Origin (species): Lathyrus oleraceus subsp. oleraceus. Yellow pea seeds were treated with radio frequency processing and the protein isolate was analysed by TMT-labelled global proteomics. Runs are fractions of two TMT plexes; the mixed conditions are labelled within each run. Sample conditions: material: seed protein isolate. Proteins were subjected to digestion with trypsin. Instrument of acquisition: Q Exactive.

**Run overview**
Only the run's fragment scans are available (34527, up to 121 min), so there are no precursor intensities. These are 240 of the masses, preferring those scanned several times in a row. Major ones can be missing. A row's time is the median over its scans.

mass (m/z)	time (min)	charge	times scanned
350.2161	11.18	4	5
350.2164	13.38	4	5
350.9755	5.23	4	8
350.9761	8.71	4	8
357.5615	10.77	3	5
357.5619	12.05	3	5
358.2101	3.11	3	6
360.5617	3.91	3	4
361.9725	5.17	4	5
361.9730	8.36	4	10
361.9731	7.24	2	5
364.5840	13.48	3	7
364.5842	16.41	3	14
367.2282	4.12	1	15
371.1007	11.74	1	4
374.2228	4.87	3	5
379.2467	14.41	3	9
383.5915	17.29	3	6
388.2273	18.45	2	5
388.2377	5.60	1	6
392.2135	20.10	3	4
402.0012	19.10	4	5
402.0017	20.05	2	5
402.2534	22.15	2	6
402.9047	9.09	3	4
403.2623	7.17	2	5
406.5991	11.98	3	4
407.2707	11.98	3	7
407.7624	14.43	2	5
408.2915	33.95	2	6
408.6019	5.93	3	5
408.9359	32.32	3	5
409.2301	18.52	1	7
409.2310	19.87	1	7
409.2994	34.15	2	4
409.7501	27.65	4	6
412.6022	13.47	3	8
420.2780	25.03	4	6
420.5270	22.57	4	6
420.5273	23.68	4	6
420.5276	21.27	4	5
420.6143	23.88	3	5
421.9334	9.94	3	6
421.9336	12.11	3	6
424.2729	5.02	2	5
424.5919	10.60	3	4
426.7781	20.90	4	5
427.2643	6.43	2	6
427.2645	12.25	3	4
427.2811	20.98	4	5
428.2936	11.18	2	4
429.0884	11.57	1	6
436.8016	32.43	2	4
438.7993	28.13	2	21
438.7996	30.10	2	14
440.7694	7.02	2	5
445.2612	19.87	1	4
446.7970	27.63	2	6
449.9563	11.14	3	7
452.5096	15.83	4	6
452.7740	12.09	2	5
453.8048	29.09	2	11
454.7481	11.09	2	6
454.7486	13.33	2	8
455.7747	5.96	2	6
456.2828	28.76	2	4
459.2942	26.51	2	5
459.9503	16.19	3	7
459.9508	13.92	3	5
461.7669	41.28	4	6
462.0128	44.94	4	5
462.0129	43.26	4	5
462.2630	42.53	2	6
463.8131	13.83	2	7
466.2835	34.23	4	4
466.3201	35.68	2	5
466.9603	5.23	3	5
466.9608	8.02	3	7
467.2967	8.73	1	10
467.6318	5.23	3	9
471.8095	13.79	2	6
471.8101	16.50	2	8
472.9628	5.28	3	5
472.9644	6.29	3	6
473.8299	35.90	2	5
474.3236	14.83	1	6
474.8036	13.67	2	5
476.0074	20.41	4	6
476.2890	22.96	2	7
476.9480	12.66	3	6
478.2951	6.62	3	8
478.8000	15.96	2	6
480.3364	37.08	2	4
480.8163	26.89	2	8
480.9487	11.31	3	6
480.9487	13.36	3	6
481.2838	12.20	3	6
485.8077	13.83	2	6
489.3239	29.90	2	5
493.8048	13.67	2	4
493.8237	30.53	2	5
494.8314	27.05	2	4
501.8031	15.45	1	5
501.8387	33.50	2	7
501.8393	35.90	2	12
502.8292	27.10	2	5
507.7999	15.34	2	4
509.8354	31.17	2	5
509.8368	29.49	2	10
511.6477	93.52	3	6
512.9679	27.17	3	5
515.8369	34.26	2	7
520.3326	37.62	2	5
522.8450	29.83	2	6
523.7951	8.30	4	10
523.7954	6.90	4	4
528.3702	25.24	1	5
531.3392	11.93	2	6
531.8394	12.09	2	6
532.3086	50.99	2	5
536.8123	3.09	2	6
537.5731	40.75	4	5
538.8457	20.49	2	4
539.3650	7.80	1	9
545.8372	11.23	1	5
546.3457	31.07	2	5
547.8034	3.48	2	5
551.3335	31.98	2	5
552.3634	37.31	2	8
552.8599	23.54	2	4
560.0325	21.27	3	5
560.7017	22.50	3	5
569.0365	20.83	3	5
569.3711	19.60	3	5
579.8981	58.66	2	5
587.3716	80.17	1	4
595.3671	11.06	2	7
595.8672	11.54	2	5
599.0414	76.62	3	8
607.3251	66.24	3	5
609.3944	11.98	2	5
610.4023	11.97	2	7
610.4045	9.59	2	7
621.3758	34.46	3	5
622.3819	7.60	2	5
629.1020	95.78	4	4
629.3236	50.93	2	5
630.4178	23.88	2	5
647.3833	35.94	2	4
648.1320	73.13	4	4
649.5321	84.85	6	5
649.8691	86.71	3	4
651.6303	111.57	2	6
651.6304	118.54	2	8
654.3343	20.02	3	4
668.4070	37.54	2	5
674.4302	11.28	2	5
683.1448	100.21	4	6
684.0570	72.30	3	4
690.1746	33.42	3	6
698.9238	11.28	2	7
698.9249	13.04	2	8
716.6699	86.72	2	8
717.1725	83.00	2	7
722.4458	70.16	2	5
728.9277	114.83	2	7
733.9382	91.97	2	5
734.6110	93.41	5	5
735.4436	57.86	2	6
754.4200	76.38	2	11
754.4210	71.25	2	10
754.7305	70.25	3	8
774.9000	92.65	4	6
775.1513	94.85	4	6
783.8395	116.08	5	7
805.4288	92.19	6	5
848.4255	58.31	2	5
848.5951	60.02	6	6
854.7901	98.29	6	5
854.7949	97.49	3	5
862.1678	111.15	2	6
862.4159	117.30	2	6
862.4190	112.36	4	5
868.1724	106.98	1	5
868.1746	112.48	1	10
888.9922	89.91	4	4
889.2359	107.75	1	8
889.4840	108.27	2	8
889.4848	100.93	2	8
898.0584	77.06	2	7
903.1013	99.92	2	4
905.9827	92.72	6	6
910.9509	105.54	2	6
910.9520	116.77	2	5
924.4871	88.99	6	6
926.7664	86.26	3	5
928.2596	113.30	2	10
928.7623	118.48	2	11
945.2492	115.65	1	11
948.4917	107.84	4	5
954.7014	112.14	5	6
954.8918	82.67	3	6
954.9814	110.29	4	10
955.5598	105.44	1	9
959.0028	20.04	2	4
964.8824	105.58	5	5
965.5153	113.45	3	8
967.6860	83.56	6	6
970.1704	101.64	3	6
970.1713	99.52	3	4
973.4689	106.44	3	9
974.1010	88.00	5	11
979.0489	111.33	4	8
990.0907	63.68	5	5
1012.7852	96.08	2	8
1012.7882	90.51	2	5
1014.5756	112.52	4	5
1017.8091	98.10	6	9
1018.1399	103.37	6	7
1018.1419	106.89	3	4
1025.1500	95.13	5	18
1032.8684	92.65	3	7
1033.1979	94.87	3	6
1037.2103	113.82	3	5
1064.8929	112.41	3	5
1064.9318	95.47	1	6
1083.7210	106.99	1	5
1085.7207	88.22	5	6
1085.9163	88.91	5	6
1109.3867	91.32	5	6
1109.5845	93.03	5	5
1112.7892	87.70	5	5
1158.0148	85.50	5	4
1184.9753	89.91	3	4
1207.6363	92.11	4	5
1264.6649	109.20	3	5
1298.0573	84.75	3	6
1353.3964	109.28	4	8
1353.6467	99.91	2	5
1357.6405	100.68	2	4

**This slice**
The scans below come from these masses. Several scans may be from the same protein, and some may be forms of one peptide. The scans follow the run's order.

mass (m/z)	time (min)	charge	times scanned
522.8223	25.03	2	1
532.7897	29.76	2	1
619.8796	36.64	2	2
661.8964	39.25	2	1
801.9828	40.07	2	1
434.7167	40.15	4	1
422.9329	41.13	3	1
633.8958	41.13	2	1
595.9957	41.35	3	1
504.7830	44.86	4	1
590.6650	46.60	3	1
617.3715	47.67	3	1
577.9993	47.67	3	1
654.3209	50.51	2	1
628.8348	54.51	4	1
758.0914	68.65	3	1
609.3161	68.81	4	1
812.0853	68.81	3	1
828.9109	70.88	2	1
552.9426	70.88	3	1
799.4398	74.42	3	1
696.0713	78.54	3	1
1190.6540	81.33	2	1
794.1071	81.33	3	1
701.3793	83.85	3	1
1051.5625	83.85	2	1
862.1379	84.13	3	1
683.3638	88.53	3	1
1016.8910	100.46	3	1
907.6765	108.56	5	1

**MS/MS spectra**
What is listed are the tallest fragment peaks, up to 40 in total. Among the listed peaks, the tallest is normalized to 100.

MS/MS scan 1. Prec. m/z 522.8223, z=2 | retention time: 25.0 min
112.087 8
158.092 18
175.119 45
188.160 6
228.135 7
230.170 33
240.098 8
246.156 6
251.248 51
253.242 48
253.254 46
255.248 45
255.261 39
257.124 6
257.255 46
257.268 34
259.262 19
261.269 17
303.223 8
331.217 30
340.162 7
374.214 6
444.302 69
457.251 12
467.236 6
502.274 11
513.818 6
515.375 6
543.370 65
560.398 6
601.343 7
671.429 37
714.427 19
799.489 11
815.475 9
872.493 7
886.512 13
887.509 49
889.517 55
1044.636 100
Identified fragments: 175.119 y1; 246.156 y2; 374.214 y3; 502.274 y4; 601.343 y5; 714.427 y6; 331.217 b1; 444.302 b2; 543.370 b3; 671.429 b4; 799.489 b5; 158.092 y1-NH3; 303.223 a1; 515.375 a3; 513.818 precursor-H2O²⁺; 1044.636 precursor; 112.087 imm(R-NH3); 230.170 cleaved tag
Possible identities:
#1 [TMT6plex]-TLVQQAR | 99%
Source protein: Proteasome subunit alpha type (KIW84_013565, A0A9D5BKT1)

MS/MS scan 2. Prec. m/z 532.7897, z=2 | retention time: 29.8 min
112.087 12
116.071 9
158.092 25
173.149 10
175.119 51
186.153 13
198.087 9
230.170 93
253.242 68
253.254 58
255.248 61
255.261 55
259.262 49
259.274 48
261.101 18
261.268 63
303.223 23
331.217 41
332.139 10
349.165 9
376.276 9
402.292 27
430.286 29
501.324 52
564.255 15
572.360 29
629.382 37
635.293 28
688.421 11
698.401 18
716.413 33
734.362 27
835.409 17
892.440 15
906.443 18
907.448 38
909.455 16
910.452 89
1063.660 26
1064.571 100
Identified fragments: 175.119 y1; 349.165 y3; 564.255 y6; 635.293 y7; 734.362 y8; 331.217 b1; 430.286 b2; 501.324 b3; 572.360 b4; 629.382 b5; 716.413 b6; 158.092 y1-NH3; 261.101 y2-NH3; 332.139 y3-NH3; 698.401 b6-H2O; 303.223 a1; 402.292 a2; 688.421 a6; 1064.571 precursor; 112.087 imm(R-NH3); 230.170 cleaved tag
Possible identities:
#1 [+229.1629]-TVAAGSACR | 90%
Source protein: Uncharacterized protein (KIW84_034688, A0A9D5B4W5)

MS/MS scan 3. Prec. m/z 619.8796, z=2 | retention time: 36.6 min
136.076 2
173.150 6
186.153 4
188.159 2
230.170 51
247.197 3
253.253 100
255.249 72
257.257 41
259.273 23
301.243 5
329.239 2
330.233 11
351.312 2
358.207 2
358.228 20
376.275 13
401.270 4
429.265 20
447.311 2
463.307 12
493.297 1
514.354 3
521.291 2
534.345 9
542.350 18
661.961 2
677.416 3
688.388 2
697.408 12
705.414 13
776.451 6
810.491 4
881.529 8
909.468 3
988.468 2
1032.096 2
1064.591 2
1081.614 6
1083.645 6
Identified fragments: 376.275 y1; 463.307 y2; 534.345 y3; 697.408 y4; 810.491 y5; 881.529 y6; 358.228 b1; 429.265 b2; 542.350 b3; 705.414 b4; 776.451 b5; 688.388 b4-NH3; 330.233 a1; 401.270 a2; 514.354 a3; 677.416 a4; 136.076 imm(Y); 230.170 cleaved tag
Possible identities:
#1 [TMT6plex]-QALYASK[TMT6plex] | 99%
Source protein: 6-phosphogluconate dehydrogenase, decarboxylating (KIW84_070766, A0A9D4VGJ8)

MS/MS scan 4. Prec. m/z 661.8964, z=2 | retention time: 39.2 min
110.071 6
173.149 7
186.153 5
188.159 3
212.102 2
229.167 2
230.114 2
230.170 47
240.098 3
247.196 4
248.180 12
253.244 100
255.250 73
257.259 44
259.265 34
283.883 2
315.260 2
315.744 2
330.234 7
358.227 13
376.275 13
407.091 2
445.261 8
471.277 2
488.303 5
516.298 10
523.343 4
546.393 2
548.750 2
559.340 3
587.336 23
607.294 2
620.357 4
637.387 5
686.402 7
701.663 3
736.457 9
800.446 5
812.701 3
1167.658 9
Identified fragments: 376.275 y1; 523.343 y2; 637.387 y3; 736.457 y4; 358.227 b1; 445.261 b2; 516.298 b3; 587.336 b4; 686.402 b5; 800.446 b6; 620.357 y3-NH3; 330.234 a1; 488.303 a3; 559.340 a4; 212.102 SAA-H2O internal; 230.114 SAA internal; 230.170 cleaved tag
Possible identities:
#1 [TMT6plex]-QSAAVNFK[TMT6plex] | 99%
Source protein: Importin N-terminal domain-containing protein (KIW84_045479, A0A9D4XN97)

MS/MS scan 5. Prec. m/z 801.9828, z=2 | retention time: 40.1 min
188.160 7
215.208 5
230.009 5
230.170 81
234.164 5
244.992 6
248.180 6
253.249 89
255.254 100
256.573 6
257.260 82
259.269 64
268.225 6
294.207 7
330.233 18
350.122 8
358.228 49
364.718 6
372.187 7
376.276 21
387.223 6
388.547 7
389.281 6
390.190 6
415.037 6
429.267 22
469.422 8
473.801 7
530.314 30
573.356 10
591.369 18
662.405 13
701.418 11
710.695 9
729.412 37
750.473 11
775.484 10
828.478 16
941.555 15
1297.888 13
Identified fragments: 376.276 y1; 591.369 y3; 662.405 y4; 775.484 y5; 358.228 b1; 429.267 b2; 530.314 b3; 729.412 b5; 828.478 b6; 941.555 b7; 573.356 y3-H2O; 330.233 a1; 701.418 a5; 372.187 ATAQ internal; 230.170 cleaved tag
Possible identities:
#1 [TMT6plex]-QATAQVLASQK[TMT6plex] | 99%
Source protein: Membrane-associated protein VIPP1, chloroplastic (VIPP1, Q03943)

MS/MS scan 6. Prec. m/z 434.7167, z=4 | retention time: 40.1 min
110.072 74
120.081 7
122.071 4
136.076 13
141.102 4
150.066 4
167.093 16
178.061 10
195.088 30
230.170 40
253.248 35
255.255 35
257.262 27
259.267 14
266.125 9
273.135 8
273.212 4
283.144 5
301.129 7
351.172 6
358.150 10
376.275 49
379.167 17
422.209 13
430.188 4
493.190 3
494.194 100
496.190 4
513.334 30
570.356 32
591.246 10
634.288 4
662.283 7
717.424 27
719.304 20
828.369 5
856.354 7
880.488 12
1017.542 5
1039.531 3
Identified fragments: 376.275 y1; 513.334 y2; 570.356 y3; 717.424 y4; 880.488 y5; 1017.542 y6; 379.167 b1; 494.194 b2; 591.246 b3; 662.283 b4; 719.304 b5; 351.172 a1; 634.288 a4; 167.093 GH-CO internal; 195.088 GH internal; 266.125 AGH internal; 273.135 HY-CO internal; 301.129 HY internal; 358.150 GHY internal; 110.072 imm(H); 120.081 imm(F); 136.076 imm(Y); 230.170 cleaved tag
Possible identities:
#1 [+229.1629]-C[+45.9877]DPAGHYFGHK[+229.1629] | 90%
Source protein: Proteasome subunit alpha type (KIW84_013565, A0A9D5BKT1)

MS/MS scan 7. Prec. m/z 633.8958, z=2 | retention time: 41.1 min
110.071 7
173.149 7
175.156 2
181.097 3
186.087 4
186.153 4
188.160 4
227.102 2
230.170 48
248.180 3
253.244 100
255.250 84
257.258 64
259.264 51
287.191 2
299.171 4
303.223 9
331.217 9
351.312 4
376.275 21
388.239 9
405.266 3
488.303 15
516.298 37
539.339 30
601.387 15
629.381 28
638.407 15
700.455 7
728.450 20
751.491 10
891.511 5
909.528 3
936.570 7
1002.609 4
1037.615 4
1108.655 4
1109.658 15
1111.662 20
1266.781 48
Identified fragments: 376.275 y1; 539.339 y2; 638.407 y3; 751.491 y4; 936.570 y6; 331.217 b1; 388.239 b2; 516.298 b3; 629.381 b4; 728.450 b5; 891.511 b6; 303.223 a1; 488.303 a3; 601.387 a4; 700.455 a5; 1266.781 precursor; 299.171 GQI internal; 230.170 cleaved tag
Possible identities:
#1 [TMT6plex]-TGQIVYK[TMT6plex] | 70%
#2 [TMT6plex]-TGQLVYK[TMT6plex] | 30%
These differ only by I and L, which have the same mass.
Source protein: NAD(P)-binding domain-containing protein (KIW84_076528, A0A9D5A2H6)

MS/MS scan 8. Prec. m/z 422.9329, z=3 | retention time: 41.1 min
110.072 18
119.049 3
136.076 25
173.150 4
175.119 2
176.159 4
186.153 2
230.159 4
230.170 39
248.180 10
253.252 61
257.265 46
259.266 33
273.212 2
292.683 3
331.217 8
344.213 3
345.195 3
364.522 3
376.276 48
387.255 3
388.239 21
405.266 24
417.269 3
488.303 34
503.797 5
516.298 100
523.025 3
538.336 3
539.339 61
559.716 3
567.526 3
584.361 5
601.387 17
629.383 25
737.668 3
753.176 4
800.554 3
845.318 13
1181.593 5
Identified fragments: 376.276 y1; 539.339 y2; 331.217 b1; 388.239 b2; 516.298 b3; 629.383 b4; 488.303 a3; 601.387 a4; 136.076 imm(Y); 230.170 cleaved tag
Possible identities:
#1 [TMT6plex]-TGQIVYK[TMT6plex] | 70%
#2 [TMT6plex]-TGQLVYK[TMT6plex] | 30%
These differ only by I and L, which have the same mass.
Source protein: NAD(P)-binding domain-containing protein (KIW84_076528, A0A9D5A2H6)

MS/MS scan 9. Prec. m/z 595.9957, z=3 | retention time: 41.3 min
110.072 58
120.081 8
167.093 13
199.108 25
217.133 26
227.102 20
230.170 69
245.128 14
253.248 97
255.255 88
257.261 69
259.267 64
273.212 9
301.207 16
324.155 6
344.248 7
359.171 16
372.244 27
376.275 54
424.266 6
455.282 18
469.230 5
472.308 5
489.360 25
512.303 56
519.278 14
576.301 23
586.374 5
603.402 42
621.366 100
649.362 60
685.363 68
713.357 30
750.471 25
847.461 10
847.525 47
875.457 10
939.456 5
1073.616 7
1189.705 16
Identified fragments: 376.275 y1; 489.360 y2; 603.402 y3; 750.471 y4; 847.525 y5; 424.266 y5²⁺; 1073.616 y7; 301.207 b1; 372.244 b2; 519.278 b3; 576.301 b4; 713.357 b5; 939.456 b7; 586.374 y3-NH3; 455.282 b3-CH4SO; 512.303 b4-CH4SO; 649.362 b5-CH4SO; 875.457 b7-CH4SO; 273.212 a1; 344.248 a2; 685.363 a5; 324.155 PEP internal; 359.171 PFN internal; 110.072 imm(H); 120.081 imm(F); 230.170 cleaved tag
Possible identities:
#1 [TMT6plex]-AAM[Oxidation]GHPEPFNLK[TMT6plex] | 99%
Source protein: Aspartate-semialdehyde dehydrogenase-like protein (KIW84_032772, A0A9D4XWN3)

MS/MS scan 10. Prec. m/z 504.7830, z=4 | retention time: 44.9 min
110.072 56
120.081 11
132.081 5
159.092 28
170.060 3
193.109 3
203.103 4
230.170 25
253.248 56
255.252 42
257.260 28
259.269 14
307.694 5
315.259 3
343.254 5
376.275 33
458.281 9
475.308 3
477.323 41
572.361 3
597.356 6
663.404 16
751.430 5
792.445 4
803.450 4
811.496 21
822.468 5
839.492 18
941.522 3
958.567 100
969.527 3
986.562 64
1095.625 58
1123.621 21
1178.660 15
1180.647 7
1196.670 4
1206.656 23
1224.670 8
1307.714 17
Identified fragments: 376.275 y1; 477.323 y2; 663.404 y3; 792.445 y4; 343.254 b1; 458.281 b2; 307.694 b3²⁺; 839.492 b6; 986.562 b7; 1123.621 b8; 1224.670 b9; 597.356 b3-NH3; 751.430 b5-NH3; 822.468 b6-NH3; 969.527 b7-NH3; 1206.656 b9-H2O; 315.259 a1; 811.496 a6; 958.567 a7; 1095.625 a8; 1196.670 a9; 110.072 imm(H); 120.081 imm(F); 159.092 imm(W); 230.170 cleaved tag
Possible identities:
#1 [TMT6plex]-LDRPGAFHTEWTK[TMT6plex] | 99%
Source protein: 6-phosphogluconate dehydrogenase, decarboxylating (KIW84_070766, A0A9D4VGJ8)

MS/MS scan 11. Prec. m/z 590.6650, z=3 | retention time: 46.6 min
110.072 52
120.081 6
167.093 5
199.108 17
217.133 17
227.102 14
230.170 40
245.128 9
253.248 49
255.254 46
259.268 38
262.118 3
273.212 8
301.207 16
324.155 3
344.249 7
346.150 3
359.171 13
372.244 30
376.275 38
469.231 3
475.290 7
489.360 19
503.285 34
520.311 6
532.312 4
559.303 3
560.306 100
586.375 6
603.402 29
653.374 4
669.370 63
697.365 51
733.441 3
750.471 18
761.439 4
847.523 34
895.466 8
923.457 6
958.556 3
Relative to scan 9, this peptide measures about 15.99 Da lighter. Shared peaks include that scan's b1, b2, y1, y2, y3, y4 and y5. Shifted by that mass: that scan's b3 to 503.285, b4 to 560.306, b5 to 697.365, b7 to 923.457.
Identified fragments: 376.275 y1; 489.360 y2; 603.402 y3; 750.471 y4; 847.523 y5; 301.207 b1; 372.244 b2; 503.285 b3; 560.306 b4; 697.365 b5; 923.457 b7; 586.375 y3-NH3; 733.441 y4-NH3; 958.556 y6-H2O; 273.212 a1; 344.249 a2; 475.290 a3; 532.312 a4; 669.370 a5; 895.466 a7; 199.108 PE-CO internal; 217.133 PF-CO internal; 227.102 PE internal; 245.128 PF internal; 262.118 FN internal; 324.155 PEP internal; 359.171 PFN internal; 110.072 imm(H); 120.081 imm(F); 230.170 cleaved tag
Possible identities:
#1 [TMT6plex]-AAMGHPEPFNLK[TMT6plex] | 99%
Source protein: Aspartate-semialdehyde dehydrogenase-like protein (KIW84_032772, A0A9D4XWN3)

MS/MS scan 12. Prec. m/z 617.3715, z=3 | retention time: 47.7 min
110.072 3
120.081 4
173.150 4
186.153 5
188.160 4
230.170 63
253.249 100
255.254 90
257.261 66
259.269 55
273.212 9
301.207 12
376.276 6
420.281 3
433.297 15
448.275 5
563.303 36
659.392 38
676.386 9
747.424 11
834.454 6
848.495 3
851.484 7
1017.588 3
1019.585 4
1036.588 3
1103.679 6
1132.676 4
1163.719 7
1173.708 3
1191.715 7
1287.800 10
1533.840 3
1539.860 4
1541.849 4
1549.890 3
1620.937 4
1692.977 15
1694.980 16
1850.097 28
Identified fragments: 376.276 y1; 433.297 y2; 659.392 y4; 1103.679 y6; 1287.800 y8; 1549.890 y10; 301.207 b1; 448.275 b2; 563.303 b3; 676.386 b4; 747.424 b5; 834.454 b6; 1191.715 b7; 1173.708 b7-H2O; 273.212 a1; 420.281 a2; 1163.719 a7; 1850.097 precursor; 120.081 imm(F); 230.170 cleaved tag
Possible identities:
#1 [TMT6plex]-AFDLASK[TMT6plex]PEGK[TMT6plex] | 99%
Source protein: a variant or close relative of NAD(P)-binding domain-containing protein (KIW84_076528, A0A9D5A2H6)

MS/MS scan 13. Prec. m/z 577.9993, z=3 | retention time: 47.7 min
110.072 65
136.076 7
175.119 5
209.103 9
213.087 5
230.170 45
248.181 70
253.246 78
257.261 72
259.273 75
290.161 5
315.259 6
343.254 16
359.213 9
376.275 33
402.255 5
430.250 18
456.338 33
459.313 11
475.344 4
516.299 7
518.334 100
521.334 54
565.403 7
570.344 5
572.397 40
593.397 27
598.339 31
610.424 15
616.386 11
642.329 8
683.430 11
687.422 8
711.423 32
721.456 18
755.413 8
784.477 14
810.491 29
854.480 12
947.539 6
Identified fragments: 376.275 y1; 343.254 b1; 456.338 b2; 593.397 b3; 721.456 b4; 459.313 y2-CH4SO; 572.397 y3-CH4SO; 687.422 y4-CH4SO; 784.477 y5-CH4SO; 947.539 y6-CH4SO; 315.259 a1; 565.403 a3; 110.072 imm(H); 136.076 imm(Y); 230.170 cleaved tag
Possible identities:
#1 [TMT6plex]-LLHQYPDIM[Oxidation]K[TMT6plex] | 95%
Source protein: PUA domain-containing protein (KIW84_034784, A0A9D4XZI6)

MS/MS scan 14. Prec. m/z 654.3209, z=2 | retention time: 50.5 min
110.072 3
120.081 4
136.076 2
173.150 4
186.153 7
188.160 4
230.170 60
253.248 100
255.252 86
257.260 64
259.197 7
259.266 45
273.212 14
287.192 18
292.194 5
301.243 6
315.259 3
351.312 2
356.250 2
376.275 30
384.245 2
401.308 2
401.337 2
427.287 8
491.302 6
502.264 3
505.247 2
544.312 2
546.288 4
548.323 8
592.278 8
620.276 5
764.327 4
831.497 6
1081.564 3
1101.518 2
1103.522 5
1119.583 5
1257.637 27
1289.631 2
Identified fragments: no ion series assigned
Possible identities: no peptide assigned

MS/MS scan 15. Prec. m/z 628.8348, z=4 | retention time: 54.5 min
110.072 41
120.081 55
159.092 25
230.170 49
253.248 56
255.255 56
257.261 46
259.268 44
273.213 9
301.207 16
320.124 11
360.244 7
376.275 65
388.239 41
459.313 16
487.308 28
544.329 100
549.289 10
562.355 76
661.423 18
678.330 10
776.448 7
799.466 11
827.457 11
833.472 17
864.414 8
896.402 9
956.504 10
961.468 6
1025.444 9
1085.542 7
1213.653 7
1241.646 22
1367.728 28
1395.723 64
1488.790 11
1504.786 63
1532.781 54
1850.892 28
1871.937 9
Identified fragments: 376.275 y1; 562.355 y2; 661.423 y3; 776.448 y4; 833.472 y5; 1871.937 y13; 301.207 b1; 388.239 b2; 487.308 b3; 544.329 b4; 827.457 b6; 956.504 b7; 1085.542 b8; 1241.646 b9; 1395.723 b11; 1532.781 b12; 273.213 a1; 360.244 a2; 459.313 a3; 799.466 a6; 1213.653 a9; 1367.728 a11; 1504.786 a12; 320.124 FGD internal; 110.072 imm(H); 120.081 imm(F); 159.092 imm(W); 230.170 cleaved tag
Possible identities:
#1 [TMT6plex]-ASVGPWEERPGHFGDVWK[TMT6plex] | 99%
Source protein: Aspartate-semialdehyde dehydrogenase-like protein (KIW84_032772, A0A9D4XWN3)

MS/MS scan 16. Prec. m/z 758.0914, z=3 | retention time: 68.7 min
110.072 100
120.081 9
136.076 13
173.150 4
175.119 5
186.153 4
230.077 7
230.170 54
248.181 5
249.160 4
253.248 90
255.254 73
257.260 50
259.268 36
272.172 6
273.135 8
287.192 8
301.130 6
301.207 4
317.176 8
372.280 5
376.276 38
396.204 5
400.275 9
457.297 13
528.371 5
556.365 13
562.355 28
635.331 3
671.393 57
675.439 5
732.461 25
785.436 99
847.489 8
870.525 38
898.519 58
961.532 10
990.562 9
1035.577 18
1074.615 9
Identified fragments: 376.276 y1; 562.355 y2; 675.439 y3; 732.461 y4; 847.489 y5; 961.532 y6; 1074.615 y7; 287.192 b1; 400.275 b2; 457.297 b3; 556.365 b4; 671.393 b5; 785.436 b6; 898.519 b7; 1035.577 b8; 372.280 a2; 528.371 a4; 870.525 a7; 230.077 DN internal; 273.135 HY-CO internal; 301.130 HY internal; 110.072 imm(H); 136.076 imm(Y); 230.170 cleaved tag
Possible identities:
#1 [TMT6plex]-GIGVDNLHYLNDGLWK[TMT6plex] | 99%
Source protein: PUA domain-containing protein (KIW84_034784, A0A9D4XZI6)

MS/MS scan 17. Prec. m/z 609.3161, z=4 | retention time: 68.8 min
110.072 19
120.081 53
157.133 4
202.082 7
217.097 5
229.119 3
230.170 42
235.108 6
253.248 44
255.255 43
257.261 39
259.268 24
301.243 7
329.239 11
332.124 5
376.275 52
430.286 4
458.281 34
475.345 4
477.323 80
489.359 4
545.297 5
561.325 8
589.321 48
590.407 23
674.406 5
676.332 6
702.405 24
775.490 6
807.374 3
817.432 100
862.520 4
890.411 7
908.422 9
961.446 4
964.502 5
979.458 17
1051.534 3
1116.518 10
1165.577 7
Identified fragments: 376.275 y1; 475.345 y2; 545.297 b2; 676.332 b3; 807.374 b4; 908.422 b5; 979.458 b6; 1116.518 b7; 890.411 b5-H2O; 961.446 b6-H2O; 110.072 imm(H); 120.081 imm(F); 230.170 cleaved tag
Possible identities:
#1 [TMT6plex]-WEMMTAHLFPNEENVK[TMT6plex] | 99%
Source protein: Proline iminopeptidase (KIW84_015630, A0A9D5H0P7)
Probable second peptide in the scan: [TMT6plex]-VEMIDFSGGAITK[TMT6plex]/3 at m/z 609.34, with 458.281 b2; 477.323 y2; 589.321 b3; 590.407 y3; 702.405 b4; 775.490 y6; 817.432 b5; 862.520 y7; 964.502 b6; 1051.534 b7; 1165.577 b9

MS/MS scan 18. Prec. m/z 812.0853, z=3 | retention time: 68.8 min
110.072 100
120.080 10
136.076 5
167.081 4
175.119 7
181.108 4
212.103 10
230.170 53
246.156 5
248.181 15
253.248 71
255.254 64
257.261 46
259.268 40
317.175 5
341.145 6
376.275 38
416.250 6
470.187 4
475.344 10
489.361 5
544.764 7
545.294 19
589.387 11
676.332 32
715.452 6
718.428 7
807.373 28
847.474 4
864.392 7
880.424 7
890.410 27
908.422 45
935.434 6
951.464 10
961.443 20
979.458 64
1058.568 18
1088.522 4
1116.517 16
The same neutral mass as scan 17, in a different charge state and at about the same time. Recurring here: that scan's b2, b3, b4, b5, b6, b7, y1 and y2.
Identified fragments: 376.275 y1; 475.344 y2; 589.387 y3; 718.428 y4; 847.474 y5; 1058.568 y7; 416.250 b1; 545.294 b2; 676.332 b3; 807.373 b4; 908.422 b5; 979.458 b6; 1116.517 b7; 890.410 b5-H2O; 961.443 b6-H2O; 880.424 a5; 951.464 a6; 1088.522 a7; 212.103 PN internal; 341.145 PNE internal; 470.187 PNEE internal; 110.072 imm(H); 120.080 imm(F); 230.170 cleaved tag
Possible identities:
#1 [TMT6plex]-WEMMTAHLFPNEENVK[TMT6plex] | 99%
Source protein: Proline iminopeptidase (KIW84_015630, A0A9D5H0P7)

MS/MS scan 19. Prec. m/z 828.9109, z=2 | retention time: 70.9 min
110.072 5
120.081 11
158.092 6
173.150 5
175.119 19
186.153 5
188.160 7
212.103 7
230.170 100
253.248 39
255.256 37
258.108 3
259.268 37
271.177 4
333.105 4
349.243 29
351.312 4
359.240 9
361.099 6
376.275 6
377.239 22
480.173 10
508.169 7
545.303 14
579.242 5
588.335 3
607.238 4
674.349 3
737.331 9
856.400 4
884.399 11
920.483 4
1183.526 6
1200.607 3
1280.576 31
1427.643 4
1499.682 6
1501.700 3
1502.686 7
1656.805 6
Identified fragments: 175.119 y1; 359.240 y3; 545.303 y5; 674.349 y6; 920.483 y8; 1183.526 y11; 1280.576 y12; 377.239 b1; 588.335 b4; 737.331 b5; 884.399 b6; 158.092 y1-NH3; 271.177 y2-NH3; 349.243 a1; 856.400 a6; 1656.805 precursor; 212.103 PGG internal; 258.108 GEA internal; 361.099 PGGC[+45.9877] internal; 508.169 PGGC[+45.9877]F internal; 607.238 PGGC[+45.9877]FV internal; 120.081 imm(F); 230.170 cleaved tag
Possible identities:
#1 [+229.1629]-FPGGC[+45.9877]FVEGEALR | 90%
Source protein: Aspartate-semialdehyde dehydrogenase-like protein (KIW84_032772, A0A9D4XWN3)

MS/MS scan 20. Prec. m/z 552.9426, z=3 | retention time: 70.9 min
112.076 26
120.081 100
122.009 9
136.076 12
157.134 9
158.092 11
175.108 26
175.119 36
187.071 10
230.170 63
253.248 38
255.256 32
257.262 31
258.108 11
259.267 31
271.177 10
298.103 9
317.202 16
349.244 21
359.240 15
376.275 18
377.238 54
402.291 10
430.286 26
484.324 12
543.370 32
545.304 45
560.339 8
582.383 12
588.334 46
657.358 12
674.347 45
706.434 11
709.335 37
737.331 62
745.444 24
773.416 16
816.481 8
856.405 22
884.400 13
Same neutral mass as scan 19, in a different charge state and at about the same time. Shared peaks include that scan's b1, b4, b5, b6, y1, y3, y5 and y6.
Identified fragments: 175.119 y1; 359.240 y3; 545.304 y5; 674.347 y6; 773.416 y7; 377.238 b1; 588.334 b4; 737.331 b5; 884.400 b6; 158.092 y1-NH3; 271.177 y2-NH3; 349.244 a1; 560.339 a4; 709.335 a5; 856.405 a6; 187.071 EG internal; 258.108 GEA internal; 120.081 imm(F); 230.170 cleaved tag
Possible identities:
#1 [+229.1629]-FPGGC[+45.9877]FVEGEALR | 90%
Source protein: Aspartate-semialdehyde dehydrogenase-like protein (KIW84_032772, A0A9D4XWN3)

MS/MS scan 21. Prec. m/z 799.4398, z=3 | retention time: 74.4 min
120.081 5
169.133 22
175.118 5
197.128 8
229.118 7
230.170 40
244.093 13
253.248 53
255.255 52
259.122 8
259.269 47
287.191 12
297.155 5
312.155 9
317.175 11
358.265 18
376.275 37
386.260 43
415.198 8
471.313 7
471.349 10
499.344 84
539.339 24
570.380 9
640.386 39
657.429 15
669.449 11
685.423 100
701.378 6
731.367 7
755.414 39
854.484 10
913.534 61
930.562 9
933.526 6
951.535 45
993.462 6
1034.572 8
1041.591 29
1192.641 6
Identified fragments: 376.275 y1; 539.339 y2; 640.386 y3; 755.414 y4; 854.484 y5; 951.535 y6; 287.191 b1; 386.260 b2; 499.344 b3; 685.423 b4; 913.534 b6; 1041.591 b7; 933.526 y6-H2O; 1034.572 y7-CH4SO; 1192.641 y9-CH4SO; 358.265 a2; 471.349 a3; 657.429 a4; 169.133 PV-CO internal; 197.128 PV internal; 229.118 LD internal; 244.093 DQ internal; 312.155 PVD internal; 415.198 WLD internal; 230.170 cleaved tag
Possible identities:
#1 [TMT6plex]-GVIWLDQVSAM[Oxidation]PVDTYK[TMT6plex] | 99%
Source protein: Aspartate-semialdehyde dehydrogenase-like protein (KIW84_032772, A0A9D4XWN3)

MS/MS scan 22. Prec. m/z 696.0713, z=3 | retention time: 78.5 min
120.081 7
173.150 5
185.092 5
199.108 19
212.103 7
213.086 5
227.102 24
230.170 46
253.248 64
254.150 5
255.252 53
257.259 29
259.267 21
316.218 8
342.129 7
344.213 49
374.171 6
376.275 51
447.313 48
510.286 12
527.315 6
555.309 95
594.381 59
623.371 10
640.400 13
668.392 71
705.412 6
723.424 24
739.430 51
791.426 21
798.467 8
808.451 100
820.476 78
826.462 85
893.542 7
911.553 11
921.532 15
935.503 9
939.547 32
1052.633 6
Identified fragments: 376.275 y1; 447.313 y2; 594.381 y3; 723.424 y4; 820.476 y5; 935.503 y6; 344.213 b1; 555.309 b3; 668.392 b4; 739.430 b5; 826.462 b6; 939.547 b7; 1052.633 b8; 705.412 y4-H2O; 808.451 b6-H2O; 921.532 b7-H2O; 316.218 a1; 527.315 a3; 640.400 a4; 798.467 a6; 911.553 a7; 185.092 DP-CO internal; 199.108 PE-CO internal; 212.103 PN internal; 213.086 DP internal; 227.102 PE internal; 342.129 DPE internal; 374.171 PEF internal; 120.081 imm(F); 230.170 cleaved tag
Possible identities:
#1 [TMT6plex]-NPNLASLIVDPEFAK[TMT6plex] | 99%
Source protein: 6-phosphogluconate dehydrogenase, decarboxylating (KIW84_070766, A0A9D4VGJ8)

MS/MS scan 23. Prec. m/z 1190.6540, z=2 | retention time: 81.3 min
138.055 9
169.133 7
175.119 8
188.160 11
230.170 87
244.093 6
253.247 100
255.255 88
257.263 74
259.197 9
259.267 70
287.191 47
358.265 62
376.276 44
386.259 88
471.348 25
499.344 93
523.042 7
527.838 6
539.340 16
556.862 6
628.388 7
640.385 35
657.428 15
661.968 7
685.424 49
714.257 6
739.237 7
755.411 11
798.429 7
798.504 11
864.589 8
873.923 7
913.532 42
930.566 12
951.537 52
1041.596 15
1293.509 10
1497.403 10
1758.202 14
Relative to scan 21, the neutral mass is about 16.00 Da lighter. Shared peaks include that scan's b4, b6, b7, y1, y2, y3, y4 and y6.
Identified fragments: 376.276 y1; 539.340 y2; 640.385 y3; 755.411 y4; 951.537 y6; 287.191 b1; 386.259 b2; 499.344 b3; 685.424 b4; 798.504 b5; 913.532 b6; 1041.596 b7; 259.197 a1; 358.265 a2; 471.348 a3; 657.428 a4; 244.093 DQ internal; 230.170 cleaved tag
Possible identities:
#1 [TMT6plex]-GVIWLDQVSAMPVDTYK[TMT6plex] | 99%
Source protein: Aspartate-semialdehyde dehydrogenase-like protein (KIW84_032772, A0A9D4XWN3)

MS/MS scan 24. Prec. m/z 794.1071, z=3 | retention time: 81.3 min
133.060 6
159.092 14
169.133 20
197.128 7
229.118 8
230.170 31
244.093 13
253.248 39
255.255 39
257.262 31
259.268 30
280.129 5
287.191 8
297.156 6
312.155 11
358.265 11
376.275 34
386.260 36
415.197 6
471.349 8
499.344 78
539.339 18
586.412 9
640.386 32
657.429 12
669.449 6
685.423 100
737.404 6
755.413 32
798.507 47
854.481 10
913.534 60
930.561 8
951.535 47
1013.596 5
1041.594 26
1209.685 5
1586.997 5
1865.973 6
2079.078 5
The same neutral mass as scan 23, in a different charge state and at about the same time. Recurring here: that scan's b5, b6, b7, y1, y2, y3, y4 and y6.
Identified fragments: 376.275 y1; 539.339 y2; 640.386 y3; 755.413 y4; 854.481 y5; 951.535 y6; 287.191 b1; 386.260 b2; 499.344 b3; 685.423 b4; 798.507 b5; 913.534 b6; 1041.594 b7; 737.404 y4-H2O; 1209.685 b9-H2O; 358.265 a2; 471.349 a3; 657.429 a4; 1013.596 a7; 169.133 PV-CO internal; 197.128 PV internal; 229.118 LD internal; 244.093 DQ internal; 312.155 PVD internal; 415.197 WLD internal; 159.092 imm(W); 230.170 cleaved tag
Possible identities:
#1 [TMT6plex]-GVIWLDQVSAMPVDTYK[TMT6plex] | 99%
Source protein: Aspartate-semialdehyde dehydrogenase-like protein (KIW84_032772, A0A9D4XWN3)

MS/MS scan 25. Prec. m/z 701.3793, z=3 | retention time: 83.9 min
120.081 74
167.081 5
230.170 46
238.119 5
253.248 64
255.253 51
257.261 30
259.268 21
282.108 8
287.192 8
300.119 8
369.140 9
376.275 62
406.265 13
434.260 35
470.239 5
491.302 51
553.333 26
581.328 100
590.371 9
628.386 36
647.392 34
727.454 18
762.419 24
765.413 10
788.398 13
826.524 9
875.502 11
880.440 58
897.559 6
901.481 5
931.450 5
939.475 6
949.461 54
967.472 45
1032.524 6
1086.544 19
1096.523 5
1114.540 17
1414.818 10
Identified fragments: 376.275 y1; 491.302 y2; 590.371 y3; 647.392 y4; 762.419 y5; 875.502 y6; 287.192 b1; 434.260 b2; 581.328 b3; 765.413 b5; 880.440 b6; 967.472 b7; 1114.540 b8; 949.461 b7-H2O; 1096.523 b8-H2O; 406.265 a2; 553.333 a3; 939.475 a7; 1086.544 a8; 282.108 PSD-H2O internal; 300.119 PSD internal; 120.081 imm(F); 230.170 cleaved tag
Possible identities:
#1 [TMT6plex]-GFFPSDSFLLDGVDK[TMT6plex] | 99%
Source protein: Proline iminopeptidase (KIW84_015630, A0A9D5H0P7)
Probable second peptide in the scan: [TMT6plex]-VALDVVAPSAALPPFGAVQEM[Oxidation]DK[TMT6plex]/4 at m/z 700.64, with 628.386 b4; 727.454 b5; 826.524 b6; 897.559 b7

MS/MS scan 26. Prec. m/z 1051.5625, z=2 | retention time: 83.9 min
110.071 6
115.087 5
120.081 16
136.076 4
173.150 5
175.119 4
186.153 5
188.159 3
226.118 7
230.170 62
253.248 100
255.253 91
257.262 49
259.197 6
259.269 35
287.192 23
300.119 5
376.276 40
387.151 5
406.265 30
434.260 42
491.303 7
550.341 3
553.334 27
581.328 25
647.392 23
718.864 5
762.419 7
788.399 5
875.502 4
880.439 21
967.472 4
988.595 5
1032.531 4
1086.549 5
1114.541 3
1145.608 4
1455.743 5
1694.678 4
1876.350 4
The same neutral mass as scan 25, at another charge and at about the same time. The peaks in common include that scan's b6, b7, b8, y1, y2, y4, y5 and y6.
Identified fragments: 376.276 y1; 491.303 y2; 647.392 y4; 762.419 y5; 875.502 y6; 988.595 y7; 287.192 b1; 434.260 b2; 581.328 b3; 880.439 b6; 967.472 b7; 1114.541 b8; 1455.743 b11; 259.197 a1; 406.265 a2; 553.334 a3; 1086.549 a8; 300.119 PSD internal; 387.151 PSDS internal; 120.081 imm(F); 230.170 cleaved tag
Possible identities:
#1 [TMT6plex]-GFFPSDSFLLDGVDK[TMT6plex] | 99%
Source protein: Proline iminopeptidase (KIW84_015630, A0A9D5H0P7)

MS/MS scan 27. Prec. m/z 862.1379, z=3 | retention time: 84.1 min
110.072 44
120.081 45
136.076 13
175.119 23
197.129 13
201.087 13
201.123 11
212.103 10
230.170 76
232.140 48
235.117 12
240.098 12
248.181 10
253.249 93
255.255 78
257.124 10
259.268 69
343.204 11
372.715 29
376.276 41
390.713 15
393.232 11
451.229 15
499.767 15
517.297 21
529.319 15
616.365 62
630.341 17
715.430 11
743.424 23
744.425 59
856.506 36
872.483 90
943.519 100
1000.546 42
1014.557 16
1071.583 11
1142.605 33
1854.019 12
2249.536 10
Identified fragments: 175.119 y1; 232.140 y2; 1000.546 y10; 1071.583 y11; 1142.605 y12; 517.297 b2; 616.365 b3; 744.425 b4; 872.483 b5; 943.519 b6; 1014.557 b7; 230.170 cleaved tag
Possible identities:
#1 [TMT6plex]-WTVQQAAELSVAAPTIAASLDGR | 99%
Source protein: 6-phosphogluconate dehydrogenase, decarboxylating (KIW84_070766, A0A9D4VGJ8)

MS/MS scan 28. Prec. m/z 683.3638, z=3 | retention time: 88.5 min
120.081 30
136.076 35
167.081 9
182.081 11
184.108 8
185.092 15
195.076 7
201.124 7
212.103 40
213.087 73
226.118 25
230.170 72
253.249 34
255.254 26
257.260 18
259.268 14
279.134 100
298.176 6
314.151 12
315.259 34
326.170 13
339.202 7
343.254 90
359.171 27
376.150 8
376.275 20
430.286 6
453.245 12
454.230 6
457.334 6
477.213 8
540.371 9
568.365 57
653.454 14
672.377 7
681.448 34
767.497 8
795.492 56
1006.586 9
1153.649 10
Identified fragments: 182.081 y1; 279.134 y2; 343.254 b1; 568.365 b3; 681.448 b4; 795.492 b5; 1006.586 b7; 1153.649 b8; 315.259 a1; 540.371 a3; 653.454 a4; 767.497 a5; 184.108 NP-CO internal; 185.092 PD-CO internal; 212.103 NP internal; 213.087 PD internal; 226.118 PQ internal; 326.170 PDI internal; 339.202 PQL internal; 359.171 PNF internal; 376.150 YPD internal; 453.245 PQLN internal; 454.230 PDIQ internal; 120.081 imm(F); 136.076 imm(Y); 230.170 cleaved tag
Possible identities:
#1 [TMT6plex]-IPQLNPNFYPDIQPY | 99%
Source protein: Proline iminopeptidase (KIW84_015630, A0A9D5H0P7)

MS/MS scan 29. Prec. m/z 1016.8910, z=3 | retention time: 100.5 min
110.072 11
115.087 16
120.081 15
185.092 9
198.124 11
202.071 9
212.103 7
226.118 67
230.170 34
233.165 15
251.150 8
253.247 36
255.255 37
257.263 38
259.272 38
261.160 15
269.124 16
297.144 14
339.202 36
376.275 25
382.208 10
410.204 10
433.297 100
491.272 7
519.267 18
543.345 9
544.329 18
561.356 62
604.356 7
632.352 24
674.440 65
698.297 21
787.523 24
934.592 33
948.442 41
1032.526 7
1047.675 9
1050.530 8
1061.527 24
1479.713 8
Identified fragments: no ion series assigned
Possible identities: unidentified

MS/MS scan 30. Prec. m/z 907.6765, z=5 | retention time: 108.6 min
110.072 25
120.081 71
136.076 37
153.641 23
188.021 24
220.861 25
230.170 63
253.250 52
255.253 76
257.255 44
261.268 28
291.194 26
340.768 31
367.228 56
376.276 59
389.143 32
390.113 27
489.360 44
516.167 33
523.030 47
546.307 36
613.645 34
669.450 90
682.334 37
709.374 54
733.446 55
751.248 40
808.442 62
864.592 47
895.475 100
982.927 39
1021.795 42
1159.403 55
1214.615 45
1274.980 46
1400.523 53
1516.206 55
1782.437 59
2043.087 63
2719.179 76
Identified fragments: 376.276 y1; 489.360 y2; 733.446 y4; 367.228 y4²⁺; 546.307 b4; 709.374 b5; 808.442 b6; 895.475 b7; 669.450 y4-CH4SO; 120.081 imm(F); 136.076 imm(Y); 230.170 cleaved tag
Possible identities:
#1 [TMT6plex]-AGTSYVSPDLVNVQSFFESVIVPELQSQDVNGYPM[Oxidation]LK[TMT6plex] isolated at M+2 | 40%
#2 [TMT6plex]-AGTSYVSPDLVNVQSFFESVIVPELQSQDVNGYP[Oxidation]MLK[TMT6plex] isolated at M+2 | 10%
#3 [TMT6plex]-AGTSYVSPDLVNVQSFFESVIVPELQSQDVN[Deamidated]GYPM[Oxidation]LK[TMT6plex] isolated at M+1 | 5%
Source protein: Importin N-terminal domain-containing protein (KIW84_045479, A0A9D4XN97), if the peptide is right

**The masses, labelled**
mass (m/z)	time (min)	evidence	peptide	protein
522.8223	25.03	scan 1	[TMT6plex]-TLVQQAR	Proteasome subunit alpha type (A0A9D5BKT1)
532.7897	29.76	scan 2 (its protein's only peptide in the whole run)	[+229.1629]-TVAAGSACR	Uncharacterized protein (A0A9D5B4W5) (rests on one peptide)
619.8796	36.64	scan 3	[TMT6plex]-QALYASK[TMT6plex]	6-phosphogluconate dehydrogenase, decarboxylating (A0A9D4VGJ8)
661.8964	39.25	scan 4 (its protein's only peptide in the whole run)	[TMT6plex]-QSAAVNFK[TMT6plex]	Importin N-terminal domain-containing protein (A0A9D4XN97) (rests on one peptide)
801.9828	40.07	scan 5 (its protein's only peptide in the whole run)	[TMT6plex]-QATAQVLASQK[TMT6plex]	VIPP1 (rests on one peptide)
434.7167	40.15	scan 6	[+229.1629]-C[+45.9877]DPAGHYFGHK[+229.1629]	Proteasome subunit alpha type (A0A9D5BKT1)
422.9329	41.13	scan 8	[TMT6plex]-TGQIVYK[TMT6plex] (I or L uncertain)	NAD(P)-binding domain-containing protein (A0A9D5A2H6)
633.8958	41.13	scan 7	[TMT6plex]-TGQIVYK[TMT6plex] (I or L uncertain)	NAD(P)-binding domain-containing protein (A0A9D5A2H6)
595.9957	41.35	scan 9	[TMT6plex]-AAM[Oxidation]GHPEPFNLK[TMT6plex]	Aspartate-semialdehyde dehydrogenase-like protein (A0A9D4XWN3)
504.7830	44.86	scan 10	[TMT6plex]-LDRPGAFHTEWTK[TMT6plex]	6-phosphogluconate dehydrogenase, decarboxylating (A0A9D4VGJ8)
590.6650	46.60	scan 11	[TMT6plex]-AAMGHPEPFNLK[TMT6plex]	Aspartate-semialdehyde dehydrogenase-like protein (A0A9D4XWN3)
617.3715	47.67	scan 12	[TMT6plex]-AFDLASK[TMT6plex]PEGK[TMT6plex]	a variant or close relative of NAD(P)-binding domain-containing protein (A0A9D5A2H6)
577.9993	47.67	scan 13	[TMT6plex]-LLHQYPDIM[Oxidation]K[TMT6plex]	PUA domain-containing protein (A0A9D4XZI6)
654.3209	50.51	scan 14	unassigned	-
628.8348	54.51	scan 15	[TMT6plex]-ASVGPWEERPGHFGDVWK[TMT6plex]	Aspartate-semialdehyde dehydrogenase-like protein (A0A9D4XWN3)
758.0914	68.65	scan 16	[TMT6plex]-GIGVDNLHYLNDGLWK[TMT6plex]	PUA domain-containing protein (A0A9D4XZI6)
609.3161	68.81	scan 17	[TMT6plex]-WEMMTAHLFPNEENVK[TMT6plex]	Proline iminopeptidase (A0A9D5H0P7)
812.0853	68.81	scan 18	[TMT6plex]-WEMMTAHLFPNEENVK[TMT6plex]	Proline iminopeptidase (A0A9D5H0P7)
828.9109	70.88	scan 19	[+229.1629]-FPGGC[+45.9877]FVEGEALR	Aspartate-semialdehyde dehydrogenase-like protein (A0A9D4XWN3)
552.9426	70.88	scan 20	[+229.1629]-FPGGC[+45.9877]FVEGEALR	Aspartate-semialdehyde dehydrogenase-like protein (A0A9D4XWN3)
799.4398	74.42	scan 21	[TMT6plex]-GVIWLDQVSAM[Oxidation]PVDTYK[TMT6plex]	Aspartate-semialdehyde dehydrogenase-like protein (A0A9D4XWN3)
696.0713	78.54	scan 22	[TMT6plex]-NPNLASLIVDPEFAK[TMT6plex]	6-phosphogluconate dehydrogenase, decarboxylating (A0A9D4VGJ8)
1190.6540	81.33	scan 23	[TMT6plex]-GVIWLDQVSAMPVDTYK[TMT6plex]	Aspartate-semialdehyde dehydrogenase-like protein (A0A9D4XWN3)
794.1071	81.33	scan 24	[TMT6plex]-GVIWLDQVSAMPVDTYK[TMT6plex]	Aspartate-semialdehyde dehydrogenase-like protein (A0A9D4XWN3)
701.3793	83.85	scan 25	[TMT6plex]-GFFPSDSFLLDGVDK[TMT6plex]	Proline iminopeptidase (A0A9D5H0P7)
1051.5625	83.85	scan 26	[TMT6plex]-GFFPSDSFLLDGVDK[TMT6plex]	Proline iminopeptidase (A0A9D5H0P7)
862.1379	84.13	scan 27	[TMT6plex]-WTVQQAAELSVAAPTIAASLDGR	6-phosphogluconate dehydrogenase, decarboxylating (A0A9D4VGJ8)
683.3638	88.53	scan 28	[TMT6plex]-IPQLNPNFYPDIQPY	Proline iminopeptidase (A0A9D5H0P7)
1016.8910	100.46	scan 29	unassigned	-
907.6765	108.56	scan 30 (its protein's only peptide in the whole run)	[TMT6plex]-AGTSYVSPDLVNVQSFFESVIVPELQSQDVNGYPM[Oxidation]LK[TMT6plex] isolated at M+2 (only a guess)	Importin N-terminal domain-containing protein (A0A9D4XN97), if the peptide is right (rests on one peptide)

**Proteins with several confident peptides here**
- Scans 1 and 6: 2 peptides of Proteasome subunit alpha type (KIW84_013565, A0A9D5BKT1). These scans cover residues 89-95 and 154-164 of its 246 residues.
- Scans 3, 10, 22 and 27: 4 peptides of 6-phosphogluconate dehydrogenase, decarboxylating (KIW84_070766, A0A9D4VGJ8). These scans cover residues 271-293, 336-342, 394-408 and 469-481 of its 492 residues.
- Scans 7, 8 and 12: 2 peptides of NAD(P)-binding domain-containing protein (KIW84_076528, A0A9D5A2H6) or of its close relatives.
- Scans 9, 11, 15, 19, 20, 21, 23 and 24: 4 peptides of Aspartate-semialdehyde dehydrogenase-like protein (KIW84_032772, A0A9D4XWN3). These scans cover residues 218-234, 256-268, 275-292 and 361-372 of its 531 residues.
- Scans 13 and 16: 2 peptides of PUA domain-containing protein (KIW84_034784, A0A9D4XZI6). These scans cover residues 118-127 and 196-211 of its 216 residues.
- Scans 17, 18, 25, 26 and 28: 3 peptides of Proline iminopeptidase (KIW84_015630, A0A9D5H0P7). These scans cover residues 71-85, 274-289 and 312-326 of its 395 residues.